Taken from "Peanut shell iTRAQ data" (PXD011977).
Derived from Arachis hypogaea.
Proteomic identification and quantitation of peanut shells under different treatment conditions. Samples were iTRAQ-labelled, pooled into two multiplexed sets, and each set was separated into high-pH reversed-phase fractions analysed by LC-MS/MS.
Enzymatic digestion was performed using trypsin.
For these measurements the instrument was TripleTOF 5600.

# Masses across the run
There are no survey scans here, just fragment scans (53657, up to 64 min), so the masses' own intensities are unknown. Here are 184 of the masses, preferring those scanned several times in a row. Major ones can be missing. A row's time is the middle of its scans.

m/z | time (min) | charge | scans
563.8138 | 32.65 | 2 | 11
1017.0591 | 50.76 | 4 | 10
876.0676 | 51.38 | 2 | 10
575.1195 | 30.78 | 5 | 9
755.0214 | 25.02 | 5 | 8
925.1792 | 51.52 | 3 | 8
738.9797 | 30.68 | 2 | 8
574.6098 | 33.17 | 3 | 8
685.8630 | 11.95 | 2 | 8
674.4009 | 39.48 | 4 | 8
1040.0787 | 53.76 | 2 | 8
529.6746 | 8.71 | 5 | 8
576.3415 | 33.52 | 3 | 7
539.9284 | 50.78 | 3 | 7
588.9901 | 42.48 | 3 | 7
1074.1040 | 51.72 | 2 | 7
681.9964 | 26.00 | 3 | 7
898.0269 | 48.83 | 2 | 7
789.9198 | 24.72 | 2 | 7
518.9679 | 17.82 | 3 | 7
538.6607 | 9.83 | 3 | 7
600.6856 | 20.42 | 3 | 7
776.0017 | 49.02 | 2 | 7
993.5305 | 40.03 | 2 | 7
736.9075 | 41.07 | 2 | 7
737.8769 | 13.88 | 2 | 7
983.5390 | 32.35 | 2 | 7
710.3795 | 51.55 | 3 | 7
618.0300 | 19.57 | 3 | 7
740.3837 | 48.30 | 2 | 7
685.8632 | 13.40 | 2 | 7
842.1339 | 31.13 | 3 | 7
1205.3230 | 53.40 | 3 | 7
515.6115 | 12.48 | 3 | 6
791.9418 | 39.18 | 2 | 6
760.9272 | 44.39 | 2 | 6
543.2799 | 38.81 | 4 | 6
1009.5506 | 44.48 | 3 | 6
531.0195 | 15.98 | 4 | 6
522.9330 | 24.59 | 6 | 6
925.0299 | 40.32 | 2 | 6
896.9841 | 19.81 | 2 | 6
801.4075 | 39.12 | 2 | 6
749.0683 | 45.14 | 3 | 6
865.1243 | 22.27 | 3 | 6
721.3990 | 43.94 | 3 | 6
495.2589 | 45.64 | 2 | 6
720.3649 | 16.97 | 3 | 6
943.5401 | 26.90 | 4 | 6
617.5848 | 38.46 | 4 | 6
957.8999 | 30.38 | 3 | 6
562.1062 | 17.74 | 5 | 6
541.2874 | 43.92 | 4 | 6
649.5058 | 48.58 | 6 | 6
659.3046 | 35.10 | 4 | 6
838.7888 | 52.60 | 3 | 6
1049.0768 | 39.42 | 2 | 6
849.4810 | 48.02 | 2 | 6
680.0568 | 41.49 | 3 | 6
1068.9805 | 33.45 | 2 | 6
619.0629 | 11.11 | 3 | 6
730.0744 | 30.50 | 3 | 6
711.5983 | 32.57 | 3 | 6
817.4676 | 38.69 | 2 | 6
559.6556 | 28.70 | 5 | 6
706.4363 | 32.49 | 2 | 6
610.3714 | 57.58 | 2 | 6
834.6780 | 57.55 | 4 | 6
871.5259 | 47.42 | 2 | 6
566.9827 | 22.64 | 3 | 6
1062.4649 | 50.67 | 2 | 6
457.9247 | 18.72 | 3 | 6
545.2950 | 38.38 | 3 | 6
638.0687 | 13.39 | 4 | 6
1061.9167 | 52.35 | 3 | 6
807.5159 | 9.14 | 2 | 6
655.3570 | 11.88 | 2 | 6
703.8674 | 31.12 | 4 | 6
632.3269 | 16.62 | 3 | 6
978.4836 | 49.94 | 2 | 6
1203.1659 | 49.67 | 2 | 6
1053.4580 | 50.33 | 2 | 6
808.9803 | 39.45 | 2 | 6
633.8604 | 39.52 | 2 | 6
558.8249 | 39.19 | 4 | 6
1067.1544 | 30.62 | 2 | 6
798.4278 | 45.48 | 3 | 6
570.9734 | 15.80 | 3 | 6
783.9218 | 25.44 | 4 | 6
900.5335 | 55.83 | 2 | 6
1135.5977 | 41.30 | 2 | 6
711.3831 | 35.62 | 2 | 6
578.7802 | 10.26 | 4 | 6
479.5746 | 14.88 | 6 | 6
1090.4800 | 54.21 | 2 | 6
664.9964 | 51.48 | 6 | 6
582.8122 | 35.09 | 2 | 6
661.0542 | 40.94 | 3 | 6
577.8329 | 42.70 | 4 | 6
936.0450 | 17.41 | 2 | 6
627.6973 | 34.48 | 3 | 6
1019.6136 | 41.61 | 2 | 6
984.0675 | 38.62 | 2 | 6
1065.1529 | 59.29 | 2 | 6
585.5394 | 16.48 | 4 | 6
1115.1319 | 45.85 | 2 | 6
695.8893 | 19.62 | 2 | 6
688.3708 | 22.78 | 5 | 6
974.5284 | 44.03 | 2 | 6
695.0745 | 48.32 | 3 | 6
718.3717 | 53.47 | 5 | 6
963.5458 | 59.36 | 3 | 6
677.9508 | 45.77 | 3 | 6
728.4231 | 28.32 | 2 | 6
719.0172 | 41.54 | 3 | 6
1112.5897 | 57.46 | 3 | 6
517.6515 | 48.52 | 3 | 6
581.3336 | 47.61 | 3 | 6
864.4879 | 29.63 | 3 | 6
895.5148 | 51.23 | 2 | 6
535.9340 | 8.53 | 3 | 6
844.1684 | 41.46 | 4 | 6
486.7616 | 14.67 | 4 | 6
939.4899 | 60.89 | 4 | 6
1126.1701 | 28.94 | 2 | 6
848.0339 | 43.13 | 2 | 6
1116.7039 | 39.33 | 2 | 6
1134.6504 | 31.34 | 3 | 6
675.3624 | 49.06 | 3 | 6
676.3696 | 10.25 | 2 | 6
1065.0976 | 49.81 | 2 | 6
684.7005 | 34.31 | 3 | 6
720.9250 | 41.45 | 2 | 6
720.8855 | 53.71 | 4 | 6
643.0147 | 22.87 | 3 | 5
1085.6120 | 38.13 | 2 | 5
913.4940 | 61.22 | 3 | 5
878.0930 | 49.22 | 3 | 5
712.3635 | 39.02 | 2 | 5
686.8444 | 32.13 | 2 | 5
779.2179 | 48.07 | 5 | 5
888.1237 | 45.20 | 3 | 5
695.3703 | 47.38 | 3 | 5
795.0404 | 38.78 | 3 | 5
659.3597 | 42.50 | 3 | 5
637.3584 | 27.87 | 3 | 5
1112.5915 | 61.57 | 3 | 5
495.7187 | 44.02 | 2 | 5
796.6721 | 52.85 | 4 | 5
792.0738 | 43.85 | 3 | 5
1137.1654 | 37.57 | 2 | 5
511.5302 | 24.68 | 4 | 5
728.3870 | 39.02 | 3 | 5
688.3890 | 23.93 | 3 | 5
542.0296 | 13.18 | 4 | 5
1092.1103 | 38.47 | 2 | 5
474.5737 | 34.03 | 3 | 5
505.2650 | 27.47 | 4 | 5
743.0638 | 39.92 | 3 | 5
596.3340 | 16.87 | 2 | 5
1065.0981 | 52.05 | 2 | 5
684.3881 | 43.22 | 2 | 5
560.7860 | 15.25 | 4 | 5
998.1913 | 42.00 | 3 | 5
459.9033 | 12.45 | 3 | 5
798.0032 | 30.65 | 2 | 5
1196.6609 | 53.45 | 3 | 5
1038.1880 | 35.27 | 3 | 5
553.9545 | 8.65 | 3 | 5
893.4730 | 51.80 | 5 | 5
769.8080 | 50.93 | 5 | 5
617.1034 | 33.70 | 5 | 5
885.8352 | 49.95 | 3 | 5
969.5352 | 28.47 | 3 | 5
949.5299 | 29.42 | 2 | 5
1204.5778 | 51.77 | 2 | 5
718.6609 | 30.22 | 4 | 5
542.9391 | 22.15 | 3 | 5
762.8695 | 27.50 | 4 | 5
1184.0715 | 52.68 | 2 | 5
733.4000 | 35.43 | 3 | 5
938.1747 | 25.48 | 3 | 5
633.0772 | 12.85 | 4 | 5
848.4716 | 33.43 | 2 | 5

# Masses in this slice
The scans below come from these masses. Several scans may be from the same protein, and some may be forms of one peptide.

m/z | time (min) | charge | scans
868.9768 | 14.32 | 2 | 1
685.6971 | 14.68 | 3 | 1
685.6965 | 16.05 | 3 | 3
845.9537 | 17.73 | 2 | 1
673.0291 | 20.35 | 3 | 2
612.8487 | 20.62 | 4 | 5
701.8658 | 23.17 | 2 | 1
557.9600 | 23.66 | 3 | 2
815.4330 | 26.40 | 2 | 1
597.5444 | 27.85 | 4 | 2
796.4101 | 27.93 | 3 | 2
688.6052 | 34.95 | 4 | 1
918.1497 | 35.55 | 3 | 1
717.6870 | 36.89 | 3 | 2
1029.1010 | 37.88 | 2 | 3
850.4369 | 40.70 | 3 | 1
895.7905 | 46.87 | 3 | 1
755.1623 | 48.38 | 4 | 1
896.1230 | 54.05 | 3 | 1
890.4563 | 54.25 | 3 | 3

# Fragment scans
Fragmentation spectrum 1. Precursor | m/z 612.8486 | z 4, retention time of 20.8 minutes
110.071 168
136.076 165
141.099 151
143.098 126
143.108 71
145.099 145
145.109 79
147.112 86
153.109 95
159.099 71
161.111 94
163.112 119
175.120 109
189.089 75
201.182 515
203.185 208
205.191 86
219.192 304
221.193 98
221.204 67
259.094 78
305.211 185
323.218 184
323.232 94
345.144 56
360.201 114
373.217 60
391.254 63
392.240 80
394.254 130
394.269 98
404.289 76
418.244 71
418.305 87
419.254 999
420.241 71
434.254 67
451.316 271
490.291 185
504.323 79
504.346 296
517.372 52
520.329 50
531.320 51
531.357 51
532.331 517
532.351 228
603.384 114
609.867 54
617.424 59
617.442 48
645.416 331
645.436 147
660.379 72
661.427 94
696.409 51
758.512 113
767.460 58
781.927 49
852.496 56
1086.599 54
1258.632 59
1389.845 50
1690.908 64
Peptide candidates: unassigned

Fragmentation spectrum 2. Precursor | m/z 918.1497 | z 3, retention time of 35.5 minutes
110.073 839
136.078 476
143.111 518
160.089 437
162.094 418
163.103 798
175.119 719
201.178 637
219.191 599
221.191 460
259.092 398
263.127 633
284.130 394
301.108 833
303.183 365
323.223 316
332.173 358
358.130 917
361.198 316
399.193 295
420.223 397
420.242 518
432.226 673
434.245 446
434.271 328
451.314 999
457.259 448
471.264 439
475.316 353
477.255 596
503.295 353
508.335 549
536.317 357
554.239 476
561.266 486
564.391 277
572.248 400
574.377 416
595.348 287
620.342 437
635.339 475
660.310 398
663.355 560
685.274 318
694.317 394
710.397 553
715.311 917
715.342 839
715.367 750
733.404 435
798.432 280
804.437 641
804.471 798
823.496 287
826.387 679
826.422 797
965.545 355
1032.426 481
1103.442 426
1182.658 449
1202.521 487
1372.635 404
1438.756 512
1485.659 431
Peptide candidates:
  [+304.2054]-DGWYPPGHGDVFPSLLN[+0.9840]SGK[+304.2054], 30%
From: UTP--glucose-1-phosphate uridylyltransferase (Ahy_A03g011249, A0A445DQ58), if the peptide is right
What each peak is:
| m/z | ion |
|---|---|
| 110.073 | immonium H |
| 136.078 | immonium Y |
| 420.242 | b1 |
| 451.314 | y1 |
| 477.255 | b2 |
| 503.295 | y7-H2O 2+ |
| 508.335 | y2 |
| 635.339 | a3 |
| 710.397 | y4 |
| 823.496 | y5 |
| 826.387 | b4 |

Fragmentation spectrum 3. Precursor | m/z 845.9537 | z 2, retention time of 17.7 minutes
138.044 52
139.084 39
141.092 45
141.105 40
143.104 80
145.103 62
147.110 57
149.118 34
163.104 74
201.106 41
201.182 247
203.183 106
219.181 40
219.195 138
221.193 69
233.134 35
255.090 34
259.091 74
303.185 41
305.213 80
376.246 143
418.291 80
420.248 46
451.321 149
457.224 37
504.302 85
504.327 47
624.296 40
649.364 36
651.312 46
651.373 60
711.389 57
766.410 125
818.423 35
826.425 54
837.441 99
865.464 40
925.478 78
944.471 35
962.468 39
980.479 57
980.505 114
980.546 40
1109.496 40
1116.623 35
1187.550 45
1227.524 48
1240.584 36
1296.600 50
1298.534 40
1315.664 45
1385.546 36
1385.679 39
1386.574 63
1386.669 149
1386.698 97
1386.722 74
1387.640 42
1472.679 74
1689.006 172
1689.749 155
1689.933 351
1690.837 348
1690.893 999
Peptide candidates:
  [+304.2054]-AQFDVDEMK[+304.2054], 99%
From: a variant or close relative of Acyl-coenzyme A oxidase (Ahy_A01g002915, A0A445ES50)
What each peak is:
| m/z | ion |
|---|---|
| 305.213 | cleaved tag |
| 376.246 | b1 |
| 451.321 | y1 |
| 504.302 | b2 |
| 651.373 | b3 |
| 711.389 | y3 |
| 766.410 | b4 |
| 826.425 | y4 |
| 837.441 | precursor-NH3 2+ |
| 865.464 | b5 |
| 980.505 | b6 |
| 1240.584 | b8 |
| 1315.664 | y8 |
| 1690.893 | precursor |

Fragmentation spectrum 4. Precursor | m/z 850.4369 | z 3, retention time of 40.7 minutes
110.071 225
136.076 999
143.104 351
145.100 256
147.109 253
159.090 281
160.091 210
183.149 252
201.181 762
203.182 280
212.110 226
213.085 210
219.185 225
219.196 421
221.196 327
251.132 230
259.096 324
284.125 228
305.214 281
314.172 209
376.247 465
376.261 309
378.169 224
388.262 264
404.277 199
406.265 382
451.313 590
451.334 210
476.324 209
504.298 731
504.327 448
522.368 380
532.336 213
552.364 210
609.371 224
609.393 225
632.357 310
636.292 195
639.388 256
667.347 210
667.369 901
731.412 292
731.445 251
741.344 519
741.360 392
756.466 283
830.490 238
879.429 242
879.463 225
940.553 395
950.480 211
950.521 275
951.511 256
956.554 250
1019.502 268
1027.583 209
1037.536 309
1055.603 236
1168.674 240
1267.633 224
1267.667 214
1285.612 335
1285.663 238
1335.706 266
Peptide candidates:
  [+304.2054]-AQYPDASFTYVDMFSAK[+304.2054], 99%
From: GDSL esterase/lipase (Ahy_A06g029890, A0A445CUI2)
What each peak is:
| m/z | ion |
|---|---|
| 136.076 | immonium Y |
| 284.125 | PDA internal |
| 305.214 | cleaved tag |
| 376.247 | b1 |
| 451.313 | y1 |
| 609.393 | y3 |
| 639.388 | a3 |
| 667.369 | b3 |
| 756.466 | y4 |
| 879.463 | b5 |
| 950.480 | b6 |
| 1019.502 | b7-H2O |
| 1037.536 | b7 |
| 1267.633 | b9-H2O |
| 1285.612 | b9 |

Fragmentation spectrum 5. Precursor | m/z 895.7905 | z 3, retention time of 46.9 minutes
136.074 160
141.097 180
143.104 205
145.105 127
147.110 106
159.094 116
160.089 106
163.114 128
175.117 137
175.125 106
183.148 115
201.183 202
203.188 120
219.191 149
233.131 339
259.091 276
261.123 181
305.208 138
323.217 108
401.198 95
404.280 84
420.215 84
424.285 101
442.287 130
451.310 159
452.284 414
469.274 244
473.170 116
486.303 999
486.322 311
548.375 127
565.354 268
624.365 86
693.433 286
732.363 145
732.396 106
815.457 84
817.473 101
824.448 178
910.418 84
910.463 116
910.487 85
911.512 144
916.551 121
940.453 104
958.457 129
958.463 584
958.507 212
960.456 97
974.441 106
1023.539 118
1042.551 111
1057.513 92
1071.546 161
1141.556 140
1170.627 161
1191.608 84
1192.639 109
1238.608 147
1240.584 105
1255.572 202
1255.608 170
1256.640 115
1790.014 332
Peptide candidates:
  [+304.2054]-FLQM[+15.9949]ADDNPYVIPEMDPTLR, 99%
From: 2-oxoglutarate dehydrogenase, mitochondrial (Ahy_A04g017206, A0A445DAA8)
What each peak is:
| m/z | ion |
|---|---|
| 136.074 | immonium Y |
| 175.117 | y1 |
| 424.285 | a1 |
| 452.284 | b1 |
| 469.274 | y4-NH3 |
| 473.170 | PEMD internal |
| 486.303 | y4 |
| 693.433 | b3 |
| 732.363 | y6 |
| 911.512 | b5 |
| 940.453 | y8-H2O |
| 958.463 | y8 |
| 1071.546 | y9 |
| 1141.556 | b7 |
| 1170.627 | y10 |
| 1191.608 | b8-CH4SO |
| 1255.608 | b8 |

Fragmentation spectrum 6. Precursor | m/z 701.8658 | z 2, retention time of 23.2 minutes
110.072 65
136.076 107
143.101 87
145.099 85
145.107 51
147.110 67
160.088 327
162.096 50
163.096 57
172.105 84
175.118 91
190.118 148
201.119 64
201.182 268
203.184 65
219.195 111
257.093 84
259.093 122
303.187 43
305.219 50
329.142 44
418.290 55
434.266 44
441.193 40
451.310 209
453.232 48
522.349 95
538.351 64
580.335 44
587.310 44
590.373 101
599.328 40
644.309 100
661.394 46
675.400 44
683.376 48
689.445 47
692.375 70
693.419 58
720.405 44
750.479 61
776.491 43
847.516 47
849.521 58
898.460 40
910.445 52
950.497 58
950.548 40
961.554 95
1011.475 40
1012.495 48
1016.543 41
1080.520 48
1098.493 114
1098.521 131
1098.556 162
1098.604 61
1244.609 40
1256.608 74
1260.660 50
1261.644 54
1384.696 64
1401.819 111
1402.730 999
Peptide candidates:
  [+304.2054]-STSIQEMFR, 75%
From: Tubulin beta chain (Ahy_B02g060954, A0A445AJN6), if the peptide is right
What each peak is:
| m/z | ion |
|---|---|
| 175.118 | y1 |
| 453.232 | y3 |
| 580.335 | b3 |
| 675.400 | b4-H2O |
| 693.419 | b4 |
| 910.445 | y7 |
| 950.497 | b6 |
| 1011.475 | y8 |
| 1402.730 | precursor |

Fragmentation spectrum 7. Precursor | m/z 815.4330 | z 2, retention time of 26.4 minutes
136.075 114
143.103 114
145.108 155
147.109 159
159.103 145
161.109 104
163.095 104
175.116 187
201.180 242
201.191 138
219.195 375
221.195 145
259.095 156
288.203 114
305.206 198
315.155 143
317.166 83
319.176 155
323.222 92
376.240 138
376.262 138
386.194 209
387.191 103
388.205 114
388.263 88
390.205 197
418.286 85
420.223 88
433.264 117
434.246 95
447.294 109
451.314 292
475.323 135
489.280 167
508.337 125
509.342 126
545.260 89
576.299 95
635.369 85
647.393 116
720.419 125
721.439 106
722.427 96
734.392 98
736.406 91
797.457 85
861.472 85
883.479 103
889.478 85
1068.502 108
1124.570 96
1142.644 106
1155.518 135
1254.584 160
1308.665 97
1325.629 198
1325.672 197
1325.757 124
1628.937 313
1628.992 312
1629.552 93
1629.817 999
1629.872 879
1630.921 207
Peptide candidates:
  [+304.2054]-AVC[+57.0215]TEAGMFALR, 90%
From: AAA+ ATPase domain-containing protein (Ahy_A04g021650, A0A445DL53)
What each peak is:
| m/z | ion |
|---|---|
| 175.116 | y1 |
| 288.203 | y2 |
| 475.323 | b2 |
| 489.280 | y4-NH3 |
| 736.406 | b4 |
| 1155.518 | y10 |
| 1254.584 | y11 |

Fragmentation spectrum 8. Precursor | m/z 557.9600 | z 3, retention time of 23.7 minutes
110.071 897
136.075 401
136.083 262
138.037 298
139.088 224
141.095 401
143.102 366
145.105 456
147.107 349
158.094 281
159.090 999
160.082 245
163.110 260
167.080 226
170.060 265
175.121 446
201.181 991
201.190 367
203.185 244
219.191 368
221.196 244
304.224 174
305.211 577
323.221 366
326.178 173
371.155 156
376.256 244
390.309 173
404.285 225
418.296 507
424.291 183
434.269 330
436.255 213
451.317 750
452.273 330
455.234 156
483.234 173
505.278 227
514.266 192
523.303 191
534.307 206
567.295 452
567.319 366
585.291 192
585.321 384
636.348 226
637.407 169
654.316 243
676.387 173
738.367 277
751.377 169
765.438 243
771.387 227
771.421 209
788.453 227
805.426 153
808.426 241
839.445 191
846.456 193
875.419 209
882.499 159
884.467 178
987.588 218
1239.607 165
Peptide candidates:
  [+304.2054]-MSIEVGPSSFASR, 80%
From: Surfeit locus protein (Ahy_B06g084948, A0A444YT36), if the peptide is right
What each peak is:
| m/z | ion |
|---|---|
| 158.094 | y1-NH3 |
| 175.121 | y1 |
| 436.255 | b1 |
| 505.278 | b2-H2O |
| 567.295 | y5 |
| 654.316 | y6 |
| 751.377 | y7 |
| 846.456 | b5-H2O |

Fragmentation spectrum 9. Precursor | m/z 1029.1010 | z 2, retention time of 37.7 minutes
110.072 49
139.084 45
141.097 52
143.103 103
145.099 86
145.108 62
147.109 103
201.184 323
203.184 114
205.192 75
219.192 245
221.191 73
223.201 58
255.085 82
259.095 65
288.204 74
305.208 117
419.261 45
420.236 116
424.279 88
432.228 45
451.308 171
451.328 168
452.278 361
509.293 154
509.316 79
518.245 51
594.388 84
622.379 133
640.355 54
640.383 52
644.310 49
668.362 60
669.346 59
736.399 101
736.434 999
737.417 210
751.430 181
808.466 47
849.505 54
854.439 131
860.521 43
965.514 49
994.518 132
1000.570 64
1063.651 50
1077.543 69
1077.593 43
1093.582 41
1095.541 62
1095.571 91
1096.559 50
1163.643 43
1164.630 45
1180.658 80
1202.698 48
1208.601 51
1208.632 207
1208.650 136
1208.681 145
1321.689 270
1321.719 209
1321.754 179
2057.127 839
Peptide candidates:
  [+304.2054]-FGLEGGETLIPGMK[+304.2054], 99%
From: 2-oxoglutarate dehydrogenase, mitochondrial (Ahy_A04g017206, A0A445DAA8)
What each peak is:
| m/z | ion |
|---|---|
| 424.279 | a1 |
| 452.278 | b1 |
| 509.293 | b2 |
| 594.388 | a3 |
| 622.379 | b3 |
| 736.434 | y4 |
| 751.430 | b4 |
| 808.466 | b5 |
| 849.505 | y5 |
| 994.518 | b7 |
| 1063.651 | y7 |
| 1077.543 | b8-H2O |
| 1095.571 | b8 |
| 1180.658 | a9 |
| 1208.650 | b9 |
| 1321.719 | b10 |

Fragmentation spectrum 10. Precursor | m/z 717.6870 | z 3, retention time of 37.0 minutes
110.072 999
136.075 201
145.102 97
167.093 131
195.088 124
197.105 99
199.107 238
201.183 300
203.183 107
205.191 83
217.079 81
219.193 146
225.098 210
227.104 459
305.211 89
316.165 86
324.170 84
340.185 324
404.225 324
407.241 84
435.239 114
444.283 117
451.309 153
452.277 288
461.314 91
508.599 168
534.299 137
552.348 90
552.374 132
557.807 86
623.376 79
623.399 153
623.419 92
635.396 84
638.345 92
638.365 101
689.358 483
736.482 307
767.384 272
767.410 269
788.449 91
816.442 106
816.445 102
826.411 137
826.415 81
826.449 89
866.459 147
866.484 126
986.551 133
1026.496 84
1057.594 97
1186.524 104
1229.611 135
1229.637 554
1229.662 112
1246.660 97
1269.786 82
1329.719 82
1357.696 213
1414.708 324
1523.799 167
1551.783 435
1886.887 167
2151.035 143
Peptide candidates:
  [+304.2054]-FWEVVC[+57.0215]AEHGIDATGR, 99%
From: a variant or close relative of Tubulin beta chain (Ahy_B02g060954, A0A445AJN6)
What each peak is:
| m/z | ion |
|---|---|
| 110.072 | immonium H |
| 305.211 | cleaved tag |
| 316.165 | y3-NH3 |
| 404.225 | y4 |
| 452.277 | b1 |
| 638.365 | b2 |
| 689.358 | y7 |
| 767.410 | b3 |
| 826.415 | y8 |
| 1026.496 | y10 |
| 1186.524 | y11 |

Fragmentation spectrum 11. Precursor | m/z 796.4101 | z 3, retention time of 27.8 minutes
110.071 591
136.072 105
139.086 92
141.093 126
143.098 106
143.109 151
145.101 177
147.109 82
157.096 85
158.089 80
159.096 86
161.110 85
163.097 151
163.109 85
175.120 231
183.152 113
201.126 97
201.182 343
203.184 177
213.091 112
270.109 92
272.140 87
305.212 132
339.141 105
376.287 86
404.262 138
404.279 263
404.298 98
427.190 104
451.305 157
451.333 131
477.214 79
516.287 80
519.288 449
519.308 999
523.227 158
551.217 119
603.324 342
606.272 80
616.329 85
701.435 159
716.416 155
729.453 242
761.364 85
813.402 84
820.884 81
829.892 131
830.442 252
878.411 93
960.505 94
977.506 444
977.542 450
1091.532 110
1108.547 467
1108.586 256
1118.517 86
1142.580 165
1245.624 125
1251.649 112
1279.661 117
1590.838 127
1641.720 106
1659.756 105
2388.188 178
Peptide candidates:
  [+304.2054]-VDPLPDGSGHMFNLSVQNR, 99%
From: Single-stranded DNA-binding protein (Ahy_A03g010942, A0A445DP24)
What each peak is:
| m/z | ion |
|---|---|
| 110.071 | immonium H |
| 175.120 | y1 |
| 270.109 | PDG internal |
| 272.140 | y2-NH3 |
| 305.212 | cleaved tag |
| 339.141 | GSGH internal |
| 376.287 | a1 |
| 404.279 | b1 |
| 516.287 | y4 |
| 519.308 | b2 |
| 603.324 | y5 |
| 716.416 | y6 |
| 729.453 | b4 |
| 820.884 | y15-H2O 2+ |
| 829.892 | y15 2+ |
| 830.442 | y7 |
| 960.505 | y8-NH3 |
| 977.506 | y8 |
| 1091.532 | y9-NH3 |
| 1108.547 | y9 |
| 1142.580 | b9 |
| 1245.624 | y10 |
| 1279.661 | b10 |
| 1641.720 | y15-NH3 |

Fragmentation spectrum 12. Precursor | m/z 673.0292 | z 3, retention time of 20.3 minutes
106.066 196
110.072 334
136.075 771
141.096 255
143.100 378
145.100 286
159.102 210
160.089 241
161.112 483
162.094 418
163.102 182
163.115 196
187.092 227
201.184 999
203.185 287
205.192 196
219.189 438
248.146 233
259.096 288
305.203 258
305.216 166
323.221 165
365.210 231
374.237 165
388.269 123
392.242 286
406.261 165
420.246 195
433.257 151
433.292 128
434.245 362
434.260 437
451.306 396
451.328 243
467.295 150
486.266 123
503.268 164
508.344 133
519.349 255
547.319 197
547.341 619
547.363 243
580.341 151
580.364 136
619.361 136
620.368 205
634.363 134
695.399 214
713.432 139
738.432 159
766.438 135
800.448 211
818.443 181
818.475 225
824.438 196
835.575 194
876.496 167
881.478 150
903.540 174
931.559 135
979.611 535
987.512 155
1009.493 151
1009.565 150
Peptide candidates: unassigned

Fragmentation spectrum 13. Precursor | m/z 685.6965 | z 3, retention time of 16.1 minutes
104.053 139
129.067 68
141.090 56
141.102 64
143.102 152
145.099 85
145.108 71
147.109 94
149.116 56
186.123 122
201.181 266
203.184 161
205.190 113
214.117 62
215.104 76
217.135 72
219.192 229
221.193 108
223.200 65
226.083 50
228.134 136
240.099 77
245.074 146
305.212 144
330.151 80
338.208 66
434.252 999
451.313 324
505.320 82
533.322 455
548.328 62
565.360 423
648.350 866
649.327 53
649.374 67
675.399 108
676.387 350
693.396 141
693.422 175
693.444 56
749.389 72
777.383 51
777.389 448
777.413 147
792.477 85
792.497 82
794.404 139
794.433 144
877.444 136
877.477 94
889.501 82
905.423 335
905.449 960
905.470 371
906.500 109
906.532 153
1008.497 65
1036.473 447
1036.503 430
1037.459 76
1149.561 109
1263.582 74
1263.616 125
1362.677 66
Peptide candidates:
  [+304.2054]-EVDEQMINVQNK[+304.2054], 50%
  [+304.2054]-EVDEQMLNVQNK[+304.2054], 50%
I/L variants: identical fragment masses.
From: Tubulin beta chain (Ahy_B02g060954, A0A445AJN6)
What each peak is (best match):
| m/z | ion |
|---|---|
| 104.053 | immonium M |
| 186.123 | NV-CO internal |
| 214.117 | NV internal |
| 215.104 | VD internal |
| 228.134 | IN internal |
| 245.074 | DE internal |
| 305.212 | cleaved tag |
| 434.252 | b1 |
| 451.313 | y1 |
| 505.320 | a2 |
| 533.322 | b2 |
| 548.328 | y2-NH3 |
| 565.360 | y2 |
| 648.350 | b3 |
| 676.387 | y3-NH3 |
| 693.422 | y3 |
| 777.389 | b4 |
| 792.497 | y4 |
| 889.501 | y5-NH3 |
| 905.449 | b5 |
| 906.532 | y5 |
| 1008.497 | a6 |
| 1036.503 | b6 |
| 1149.561 | b7 |
| 1263.616 | b8 |
| 1362.677 | b9 |

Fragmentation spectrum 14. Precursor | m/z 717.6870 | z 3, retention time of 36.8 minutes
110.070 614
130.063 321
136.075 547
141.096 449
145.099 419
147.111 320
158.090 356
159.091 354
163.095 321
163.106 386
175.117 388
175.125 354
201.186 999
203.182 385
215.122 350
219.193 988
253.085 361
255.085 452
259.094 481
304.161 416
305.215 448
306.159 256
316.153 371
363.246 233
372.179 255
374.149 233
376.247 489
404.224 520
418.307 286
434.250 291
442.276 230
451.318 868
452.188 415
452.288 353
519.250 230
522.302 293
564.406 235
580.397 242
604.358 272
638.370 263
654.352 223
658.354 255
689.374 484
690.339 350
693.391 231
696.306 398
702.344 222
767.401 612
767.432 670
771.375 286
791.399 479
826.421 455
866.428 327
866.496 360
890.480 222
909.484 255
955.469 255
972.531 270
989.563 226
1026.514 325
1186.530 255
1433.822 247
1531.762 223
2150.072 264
Same precursor as scan 10 and at about the same time. The peaks in common include that scan's b1, b2, b3, y4, y8, y10 and y11.
Peptide candidates:
  [+304.2054]-FWEVVC[+57.0215]AEHGIDATGR, 99%
From: a variant or close relative of Tubulin beta chain (Ahy_B02g060954, A0A445AJN6)
What each peak is:
| m/z | ion |
|---|---|
| 110.070 | immonium H |
| 158.090 | y1-NH3 |
| 159.091 | immonium W |
| 175.117 | y1 |
| 305.215 | cleaved tag |
| 404.224 | y4 |
| 452.288 | b1 |
| 519.250 | y5 |
| 638.370 | b2 |
| 767.401 | b3 |
| 826.421 | y8 |
| 955.469 | y9 |
| 1026.514 | y10 |
| 1186.530 | y11 |

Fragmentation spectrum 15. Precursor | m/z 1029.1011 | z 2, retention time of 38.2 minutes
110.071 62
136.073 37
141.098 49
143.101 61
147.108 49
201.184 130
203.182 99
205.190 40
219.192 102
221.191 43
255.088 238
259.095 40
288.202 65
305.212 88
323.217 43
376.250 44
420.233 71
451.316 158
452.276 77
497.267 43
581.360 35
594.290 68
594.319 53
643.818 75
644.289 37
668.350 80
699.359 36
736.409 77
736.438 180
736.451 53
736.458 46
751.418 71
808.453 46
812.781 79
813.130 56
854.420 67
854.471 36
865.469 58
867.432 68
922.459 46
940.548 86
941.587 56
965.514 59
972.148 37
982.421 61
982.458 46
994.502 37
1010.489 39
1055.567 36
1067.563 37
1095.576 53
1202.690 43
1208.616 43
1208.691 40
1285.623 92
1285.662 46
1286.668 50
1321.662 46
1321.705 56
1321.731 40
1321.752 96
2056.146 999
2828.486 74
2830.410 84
Same precursor as scan 9 and at about the same time. Recurring here: that scan's b1, b4, b5, b7, b8, b10 and y4.
Peptide candidates:
  [+304.2054]-FGLEGGETLIPGMK[+304.2054], 90%
From: 2-oxoglutarate dehydrogenase, mitochondrial (Ahy_A04g017206, A0A445DAA8)
What each peak is:
| m/z | ion |
|---|---|
| 305.212 | cleaved tag |
| 451.316 | y1 |
| 452.276 | b1 |
| 736.438 | y4 |
| 751.418 | b4 |
| 808.453 | b5 |
| 865.469 | b6 |
| 994.502 | b7 |
| 1067.563 | a8 |
| 1095.576 | b8 |
| 1321.731 | b10 |

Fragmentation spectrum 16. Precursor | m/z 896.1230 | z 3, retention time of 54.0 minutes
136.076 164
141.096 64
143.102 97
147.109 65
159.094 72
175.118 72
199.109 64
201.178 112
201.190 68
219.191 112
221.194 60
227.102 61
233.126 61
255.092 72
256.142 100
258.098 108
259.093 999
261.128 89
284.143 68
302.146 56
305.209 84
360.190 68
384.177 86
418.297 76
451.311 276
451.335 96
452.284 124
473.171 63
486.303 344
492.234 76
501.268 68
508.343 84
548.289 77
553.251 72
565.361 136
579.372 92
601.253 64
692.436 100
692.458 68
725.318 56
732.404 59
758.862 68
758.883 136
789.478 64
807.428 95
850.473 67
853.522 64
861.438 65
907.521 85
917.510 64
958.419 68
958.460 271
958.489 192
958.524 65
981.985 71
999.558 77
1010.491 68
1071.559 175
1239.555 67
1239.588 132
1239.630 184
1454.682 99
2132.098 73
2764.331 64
Peptide candidates:
  [+304.2054]-FLQM[+15.9949]ADDNPYVIPEMDPTLR selected as M+1, 55%
  [+304.2054]-FLQM[+15.9949]ADDN[+0.9840]PYVIPEMDPTLR, 15%
The extra dalton could be deamidation or an isotope peak.
From: 2-oxoglutarate dehydrogenase, mitochondrial (Ahy_A04g017206, A0A445DAA8), if the peptide is right
What each peak is (best match):
| m/z | ion |
|---|---|
| 136.076 | immonium Y |
| 175.118 | y1 |
| 305.209 | cleaved tag |
| 452.284 | b1 |
| 486.303 | y4 |
| 565.361 | b2 |
| 958.460 | y8 |
| 1071.559 | y9 |

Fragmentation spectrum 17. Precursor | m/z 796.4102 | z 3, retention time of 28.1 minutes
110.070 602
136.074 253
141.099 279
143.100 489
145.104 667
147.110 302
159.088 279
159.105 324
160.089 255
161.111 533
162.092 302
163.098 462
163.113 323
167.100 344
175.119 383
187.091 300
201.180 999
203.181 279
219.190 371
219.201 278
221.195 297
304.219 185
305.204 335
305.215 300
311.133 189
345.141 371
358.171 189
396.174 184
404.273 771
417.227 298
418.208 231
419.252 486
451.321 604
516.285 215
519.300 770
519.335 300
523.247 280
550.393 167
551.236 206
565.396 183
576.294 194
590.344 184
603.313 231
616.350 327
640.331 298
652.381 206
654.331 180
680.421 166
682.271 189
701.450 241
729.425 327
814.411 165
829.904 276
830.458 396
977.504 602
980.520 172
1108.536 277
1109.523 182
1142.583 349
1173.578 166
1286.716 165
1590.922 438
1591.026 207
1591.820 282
Same precursor as scan 11 and at about the same time. Recurring here: that scan's b9, y1, y4, y5, y7, y8, y9 and y15 2+.
Peptide candidates:
  [+304.2054]-VDPLPDGSGHMFNLSVQNR, 99%
From: Single-stranded DNA-binding protein (Ahy_A03g010942, A0A445DP24)
What each peak is:
| m/z | ion |
|---|---|
| 110.070 | immonium H |
| 175.119 | y1 |
| 404.273 | b1 |
| 417.227 | y3 |
| 516.285 | y4 |
| 519.300 | b2 |
| 603.313 | y5 |
| 616.350 | b3 |
| 640.331 | b10 2+ |
| 729.425 | b4 |
| 829.904 | y15 2+ |
| 830.458 | y7 |
| 977.504 | y8 |
| 980.520 | b7-H2O |
| 1108.536 | y9 |
| 1142.583 | b9 |

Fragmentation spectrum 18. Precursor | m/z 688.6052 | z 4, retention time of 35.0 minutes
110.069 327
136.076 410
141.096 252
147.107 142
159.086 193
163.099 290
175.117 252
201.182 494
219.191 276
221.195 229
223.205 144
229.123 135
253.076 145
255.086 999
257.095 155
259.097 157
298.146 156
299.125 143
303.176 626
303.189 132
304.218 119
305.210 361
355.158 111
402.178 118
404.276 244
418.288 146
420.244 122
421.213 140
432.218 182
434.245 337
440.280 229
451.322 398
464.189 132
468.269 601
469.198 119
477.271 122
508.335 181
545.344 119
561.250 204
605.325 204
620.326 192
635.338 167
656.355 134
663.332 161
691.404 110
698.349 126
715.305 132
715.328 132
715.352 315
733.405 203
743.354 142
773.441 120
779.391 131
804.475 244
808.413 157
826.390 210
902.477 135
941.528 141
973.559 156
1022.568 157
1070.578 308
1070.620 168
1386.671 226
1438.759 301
Peptide candidates:
  [+304.2054]-DGWYPPGHGDVFPSLLNSGK[+304.2054], 90%
From: UTP--glucose-1-phosphate uridylyltransferase (Ahy_A03g011249, A0A445DQ58)
What each peak is:
| m/z | ion |
|---|---|
| 110.069 | immonium H |
| 136.076 | immonium Y |
| 305.210 | cleaved tag |
| 420.244 | b1 |
| 451.322 | y1 |
| 508.335 | y2 |
| 635.338 | a3 |
| 663.332 | b3 |
| 691.404 | y4-H2O |
| 743.354 | b11 2+ |
| 804.475 | y5-H2O |
| 826.390 | b4 |

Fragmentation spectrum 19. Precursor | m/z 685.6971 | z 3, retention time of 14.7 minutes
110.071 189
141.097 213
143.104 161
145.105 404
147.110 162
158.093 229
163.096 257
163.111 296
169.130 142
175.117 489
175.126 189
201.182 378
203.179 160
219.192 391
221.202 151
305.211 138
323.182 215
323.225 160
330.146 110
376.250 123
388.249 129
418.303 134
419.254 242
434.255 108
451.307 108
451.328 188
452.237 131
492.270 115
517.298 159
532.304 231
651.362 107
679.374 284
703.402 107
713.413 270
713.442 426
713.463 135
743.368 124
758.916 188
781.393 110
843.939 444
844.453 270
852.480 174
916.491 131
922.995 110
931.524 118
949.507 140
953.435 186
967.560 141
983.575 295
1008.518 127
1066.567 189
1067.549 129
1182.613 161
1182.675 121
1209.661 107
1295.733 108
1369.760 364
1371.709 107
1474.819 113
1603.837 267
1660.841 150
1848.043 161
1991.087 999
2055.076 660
Peptide candidates:
  [+304.2054]-M[+15.9949]SGFLSENRPVQTLR, 90%
From: 2-oxoglutarate dehydrogenase, mitochondrial (Ahy_A04g017206, A0A445DAA8)
What each peak is:
| m/z | ion |
|---|---|
| 158.093 | y1-NH3 |
| 175.117 | y1 |
| 305.211 | cleaved tag |
| 532.304 | b3-CH4SO |
| 679.374 | b4-CH4SO |
| 713.442 | y6 |
| 743.368 | b4 |
| 758.916 | y13 2+ |
| 983.575 | y8 |
| 1182.613 | y10-NH3 |
| 1603.837 | y14 |

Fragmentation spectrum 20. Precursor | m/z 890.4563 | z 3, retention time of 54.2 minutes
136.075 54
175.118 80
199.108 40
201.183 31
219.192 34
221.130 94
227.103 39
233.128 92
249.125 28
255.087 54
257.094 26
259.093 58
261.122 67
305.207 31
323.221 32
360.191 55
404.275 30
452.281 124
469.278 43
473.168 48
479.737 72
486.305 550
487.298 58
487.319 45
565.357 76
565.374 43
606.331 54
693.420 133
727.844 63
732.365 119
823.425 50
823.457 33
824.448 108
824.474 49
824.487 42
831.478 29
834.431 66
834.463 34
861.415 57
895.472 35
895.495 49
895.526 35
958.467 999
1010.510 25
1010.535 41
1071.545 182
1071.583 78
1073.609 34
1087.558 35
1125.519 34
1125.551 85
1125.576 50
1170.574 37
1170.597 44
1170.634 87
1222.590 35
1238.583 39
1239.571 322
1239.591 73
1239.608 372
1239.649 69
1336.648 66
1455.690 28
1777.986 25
Against scan 5, the neutral mass is about 16.00 Da lighter. Shared peaks include that scan's b1, b3, y1, y4, y6, y8, y9 and y10. Shifted by that mass: scan 5's b5 to 895.495, b7 to 1125.551, b8 to 1239.591.
Peptide candidates:
  [+304.2054]-FLQMADDNPYVIPEMDPTLR, 99%
From: 2-oxoglutarate dehydrogenase, mitochondrial (Ahy_A04g017206, A0A445DAA8)
What each peak is:
| m/z | ion |
|---|---|
| 136.075 | immonium Y |
| 175.118 | y1 |
| 199.108 | PT internal |
| 227.103 | PE internal |
| 233.128 | PY-CO internal |
| 261.122 | PY internal |
| 360.191 | PYV internal |
| 452.281 | b1 |
| 469.278 | y4-NH3 |
| 473.168 | PEMD internal |
| 479.737 | y8 2+ |
| 486.305 | y4 |
| 565.357 | b2 |
| 693.420 | b3 |
| 732.365 | y6 |
| 824.474 | b4 |
| 861.415 | y7 |
| 895.495 | b5 |
| 958.467 | y8 |
| 1010.535 | b6 |
| 1071.545 | y9 |
| 1125.551 | b7 |
| 1170.634 | y10 |
| 1222.590 | b8-NH3 |
| 1239.591 | b8 |
| 1336.648 | b9 |

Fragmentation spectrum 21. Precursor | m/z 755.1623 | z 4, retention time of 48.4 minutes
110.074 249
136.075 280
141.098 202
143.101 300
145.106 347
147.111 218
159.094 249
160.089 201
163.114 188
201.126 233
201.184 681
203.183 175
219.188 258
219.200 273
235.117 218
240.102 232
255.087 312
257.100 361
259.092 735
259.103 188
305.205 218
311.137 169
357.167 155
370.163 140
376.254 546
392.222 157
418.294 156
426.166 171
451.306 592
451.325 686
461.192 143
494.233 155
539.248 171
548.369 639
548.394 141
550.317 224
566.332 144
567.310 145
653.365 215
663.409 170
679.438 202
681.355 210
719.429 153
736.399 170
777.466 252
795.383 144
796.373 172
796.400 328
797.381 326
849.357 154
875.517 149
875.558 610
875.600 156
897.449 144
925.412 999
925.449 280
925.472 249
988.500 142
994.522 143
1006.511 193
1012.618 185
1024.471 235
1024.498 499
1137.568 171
Peptide candidates:
  [+304.2054]-ASSMDEVLQQADIISLHPVLDK[+304.2054], 99%
From: glycerate dehydrogenase (DS421_19g670680, A0A6B9VGE8)
What each peak is:
| m/z | ion |
|---|---|
| 110.074 | immonium H |
| 376.254 | b1 |
| 451.325 | y1 |
| 550.317 | b3 |
| 653.365 | a4 |
| 663.409 | y9 2+ |
| 679.438 | y3 |
| 681.355 | b4 |
| 777.466 | y11 2+ |
| 796.373 | b5 |
| 875.558 | y5 |
| 925.412 | b6 |
| 1012.618 | y6 |
| 1024.498 | b7 |
| 1137.568 | b8 |

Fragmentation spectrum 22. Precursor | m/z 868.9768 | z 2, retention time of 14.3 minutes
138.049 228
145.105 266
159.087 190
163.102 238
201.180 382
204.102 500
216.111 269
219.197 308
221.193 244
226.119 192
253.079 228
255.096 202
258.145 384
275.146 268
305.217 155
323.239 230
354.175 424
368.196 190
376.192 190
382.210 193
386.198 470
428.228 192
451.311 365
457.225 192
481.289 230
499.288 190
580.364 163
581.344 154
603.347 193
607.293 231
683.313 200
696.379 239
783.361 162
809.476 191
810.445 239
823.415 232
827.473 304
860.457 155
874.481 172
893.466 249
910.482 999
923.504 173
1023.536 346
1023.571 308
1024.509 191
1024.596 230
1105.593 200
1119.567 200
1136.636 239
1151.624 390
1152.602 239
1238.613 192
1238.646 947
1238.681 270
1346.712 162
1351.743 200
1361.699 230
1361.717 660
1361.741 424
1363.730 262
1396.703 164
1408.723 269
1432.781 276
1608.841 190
Peptide candidates:
  SAVAGLSQISENEK[+304.2054], 99%
From: UTP--glucose-1-phosphate uridylyltransferase (Ahy_A03g011249, A0A445DQ58)
What each peak is:
| m/z | ion |
|---|---|
| 258.145 | b3 |
| 368.196 | b5-H2O |
| 386.198 | b5 |
| 451.311 | y1 |
| 499.288 | b6 |
| 580.364 | y2 |
| 696.379 | b8-H2O |
| 810.445 | b9-NH3 |
| 827.473 | b9 |
| 860.457 | precursor-NH3 2+ |
| 893.466 | y5-NH3 |
| 910.482 | y5 |
| 1023.571 | y6 |
| 1151.624 | y7 |
| 1238.646 | y8 |
| 1351.743 | y9 |

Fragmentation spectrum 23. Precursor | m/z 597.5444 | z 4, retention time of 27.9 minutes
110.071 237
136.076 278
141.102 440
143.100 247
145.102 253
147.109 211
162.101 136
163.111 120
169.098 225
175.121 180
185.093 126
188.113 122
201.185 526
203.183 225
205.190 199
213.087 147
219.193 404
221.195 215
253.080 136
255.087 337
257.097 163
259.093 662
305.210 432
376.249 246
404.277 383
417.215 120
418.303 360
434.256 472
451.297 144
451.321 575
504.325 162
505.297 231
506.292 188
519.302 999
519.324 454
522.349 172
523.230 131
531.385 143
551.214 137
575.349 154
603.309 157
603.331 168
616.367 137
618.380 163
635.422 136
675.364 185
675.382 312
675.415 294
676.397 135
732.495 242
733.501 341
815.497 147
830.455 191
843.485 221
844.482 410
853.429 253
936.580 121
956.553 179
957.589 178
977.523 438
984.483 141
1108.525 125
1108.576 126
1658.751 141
Same neutral mass as scan 11, in a different charge state and at about the same time. Recurring here: that scan's b1, b2, y1, y5, y7 and y8.
Peptide candidates:
  [+304.2054]-VDPLPDGSGHMFNLSVQNR, 98%
From: Single-stranded DNA-binding protein (Ahy_A03g010942, A0A445DP24)
What each peak is:
| m/z | ion |
|---|---|
| 110.071 | immonium H |
| 175.121 | y1 |
| 404.277 | b1 |
| 417.215 | y3 |
| 519.302 | b2 |
| 603.331 | y5 |
| 616.367 | b3 |
| 830.455 | y7 |
| 977.523 | y8 |
| 1108.576 | y9 |
| 1658.751 | y15 |

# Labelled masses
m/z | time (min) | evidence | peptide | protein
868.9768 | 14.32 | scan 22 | SAVAGLSQISENEK[+304.2054] | UTP--glucose-1-phosphate uridylyltransferase (A0A445DQ58)
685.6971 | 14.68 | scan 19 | [+304.2054]-M[+15.9949]SGFLSENRPVQTLR | 2-oxoglutarate dehydrogenase, mitochondrial (A0A445DAA8)
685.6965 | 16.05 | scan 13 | [+304.2054]-EVDEQMINVQNK[+304.2054] (I or L uncertain) | Tubulin beta chain (A0A445AJN6)
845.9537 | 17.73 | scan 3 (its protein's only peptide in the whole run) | [+304.2054]-AQFDVDEMK[+304.2054] | a variant or close relative of Acyl-coenzyme A oxidase (A0A445ES50) (rests on one peptide)
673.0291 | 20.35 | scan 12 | unassigned | -
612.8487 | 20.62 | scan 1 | unassigned | -
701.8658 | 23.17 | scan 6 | [+304.2054]-STSIQEMFR (uncertain) | Tubulin beta chain (A0A445AJN6), if the peptide is right
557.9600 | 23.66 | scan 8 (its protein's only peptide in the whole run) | [+304.2054]-MSIEVGPSSFASR (uncertain) | Surfeit locus protein (A0A444YT36), if the peptide is right (rests on one peptide)
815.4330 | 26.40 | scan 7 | [+304.2054]-AVC[+57.0215]TEAGMFALR | AAA+ ATPase domain-containing protein (A0A445DL53)
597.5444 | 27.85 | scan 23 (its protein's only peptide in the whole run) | [+304.2054]-VDPLPDGSGHMFNLSVQNR | Single-stranded DNA-binding protein (A0A445DP24) (rests on one peptide)
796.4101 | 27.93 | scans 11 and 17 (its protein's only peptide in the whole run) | [+304.2054]-VDPLPDGSGHMFNLSVQNR | Single-stranded DNA-binding protein (A0A445DP24) (rests on one peptide)
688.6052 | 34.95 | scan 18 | [+304.2054]-DGWYPPGHGDVFPSLLNSGK[+304.2054] | UTP--glucose-1-phosphate uridylyltransferase (A0A445DQ58)
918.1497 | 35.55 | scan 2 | [+304.2054]-DGWYPPGHGDVFPSLLN[+0.9840]SGK[+304.2054] (only a guess) | UTP--glucose-1-phosphate uridylyltransferase (A0A445DQ58), if the peptide is right
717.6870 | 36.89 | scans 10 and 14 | [+304.2054]-FWEVVC[+57.0215]AEHGIDATGR | a variant or close relative of Tubulin beta chain (A0A445AJN6)
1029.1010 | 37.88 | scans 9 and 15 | [+304.2054]-FGLEGGETLIPGMK[+304.2054] | 2-oxoglutarate dehydrogenase, mitochondrial (A0A445DAA8)
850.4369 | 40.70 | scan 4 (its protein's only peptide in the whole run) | [+304.2054]-AQYPDASFTYVDMFSAK[+304.2054] | GDSL esterase/lipase (A0A445CUI2) (rests on one peptide)
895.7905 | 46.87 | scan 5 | [+304.2054]-FLQM[+15.9949]ADDNPYVIPEMDPTLR | 2-oxoglutarate dehydrogenase, mitochondrial (A0A445DAA8)
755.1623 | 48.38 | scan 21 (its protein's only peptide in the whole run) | [+304.2054]-ASSMDEVLQQADIISLHPVLDK[+304.2054] | glycerate dehydrogenase (A0A6B9VGE8) (rests on one peptide)
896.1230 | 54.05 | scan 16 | [+304.2054]-FLQM[+15.9949]ADDNPYVIPEMDPTLR selected as M+1 (uncertain) | 2-oxoglutarate dehydrogenase, mitochondrial (A0A445DAA8), if the peptide is right
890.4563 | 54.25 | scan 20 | [+304.2054]-FLQMADDNPYVIPEMDPTLR | 2-oxoglutarate dehydrogenase, mitochondrial (A0A445DAA8)

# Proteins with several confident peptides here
- Scans 5, 9, 15, 19 and 20: 3 peptides of 2-oxoglutarate dehydrogenase, mitochondrial (Ahy_A04g017206, A0A445DAA8). These scans cover residues 184-198, 272-285 and 793-812 of its 1030 residues. Scan 16 may belong here too.
- Scans 10, 13 and 14: 2 peptides of Tubulin beta chain (Ahy_B02g060954, A0A445AJN6) or of its close relatives. Scan 6 may belong here too.
- Scans 18 and 22: 2 peptides of UTP--glucose-1-phosphate uridylyltransferase (Ahy_A03g011249, A0A445DQ58). These scans cover residues 19-32 and 191-210 of its 475 residues. Scan 2 may belong here too.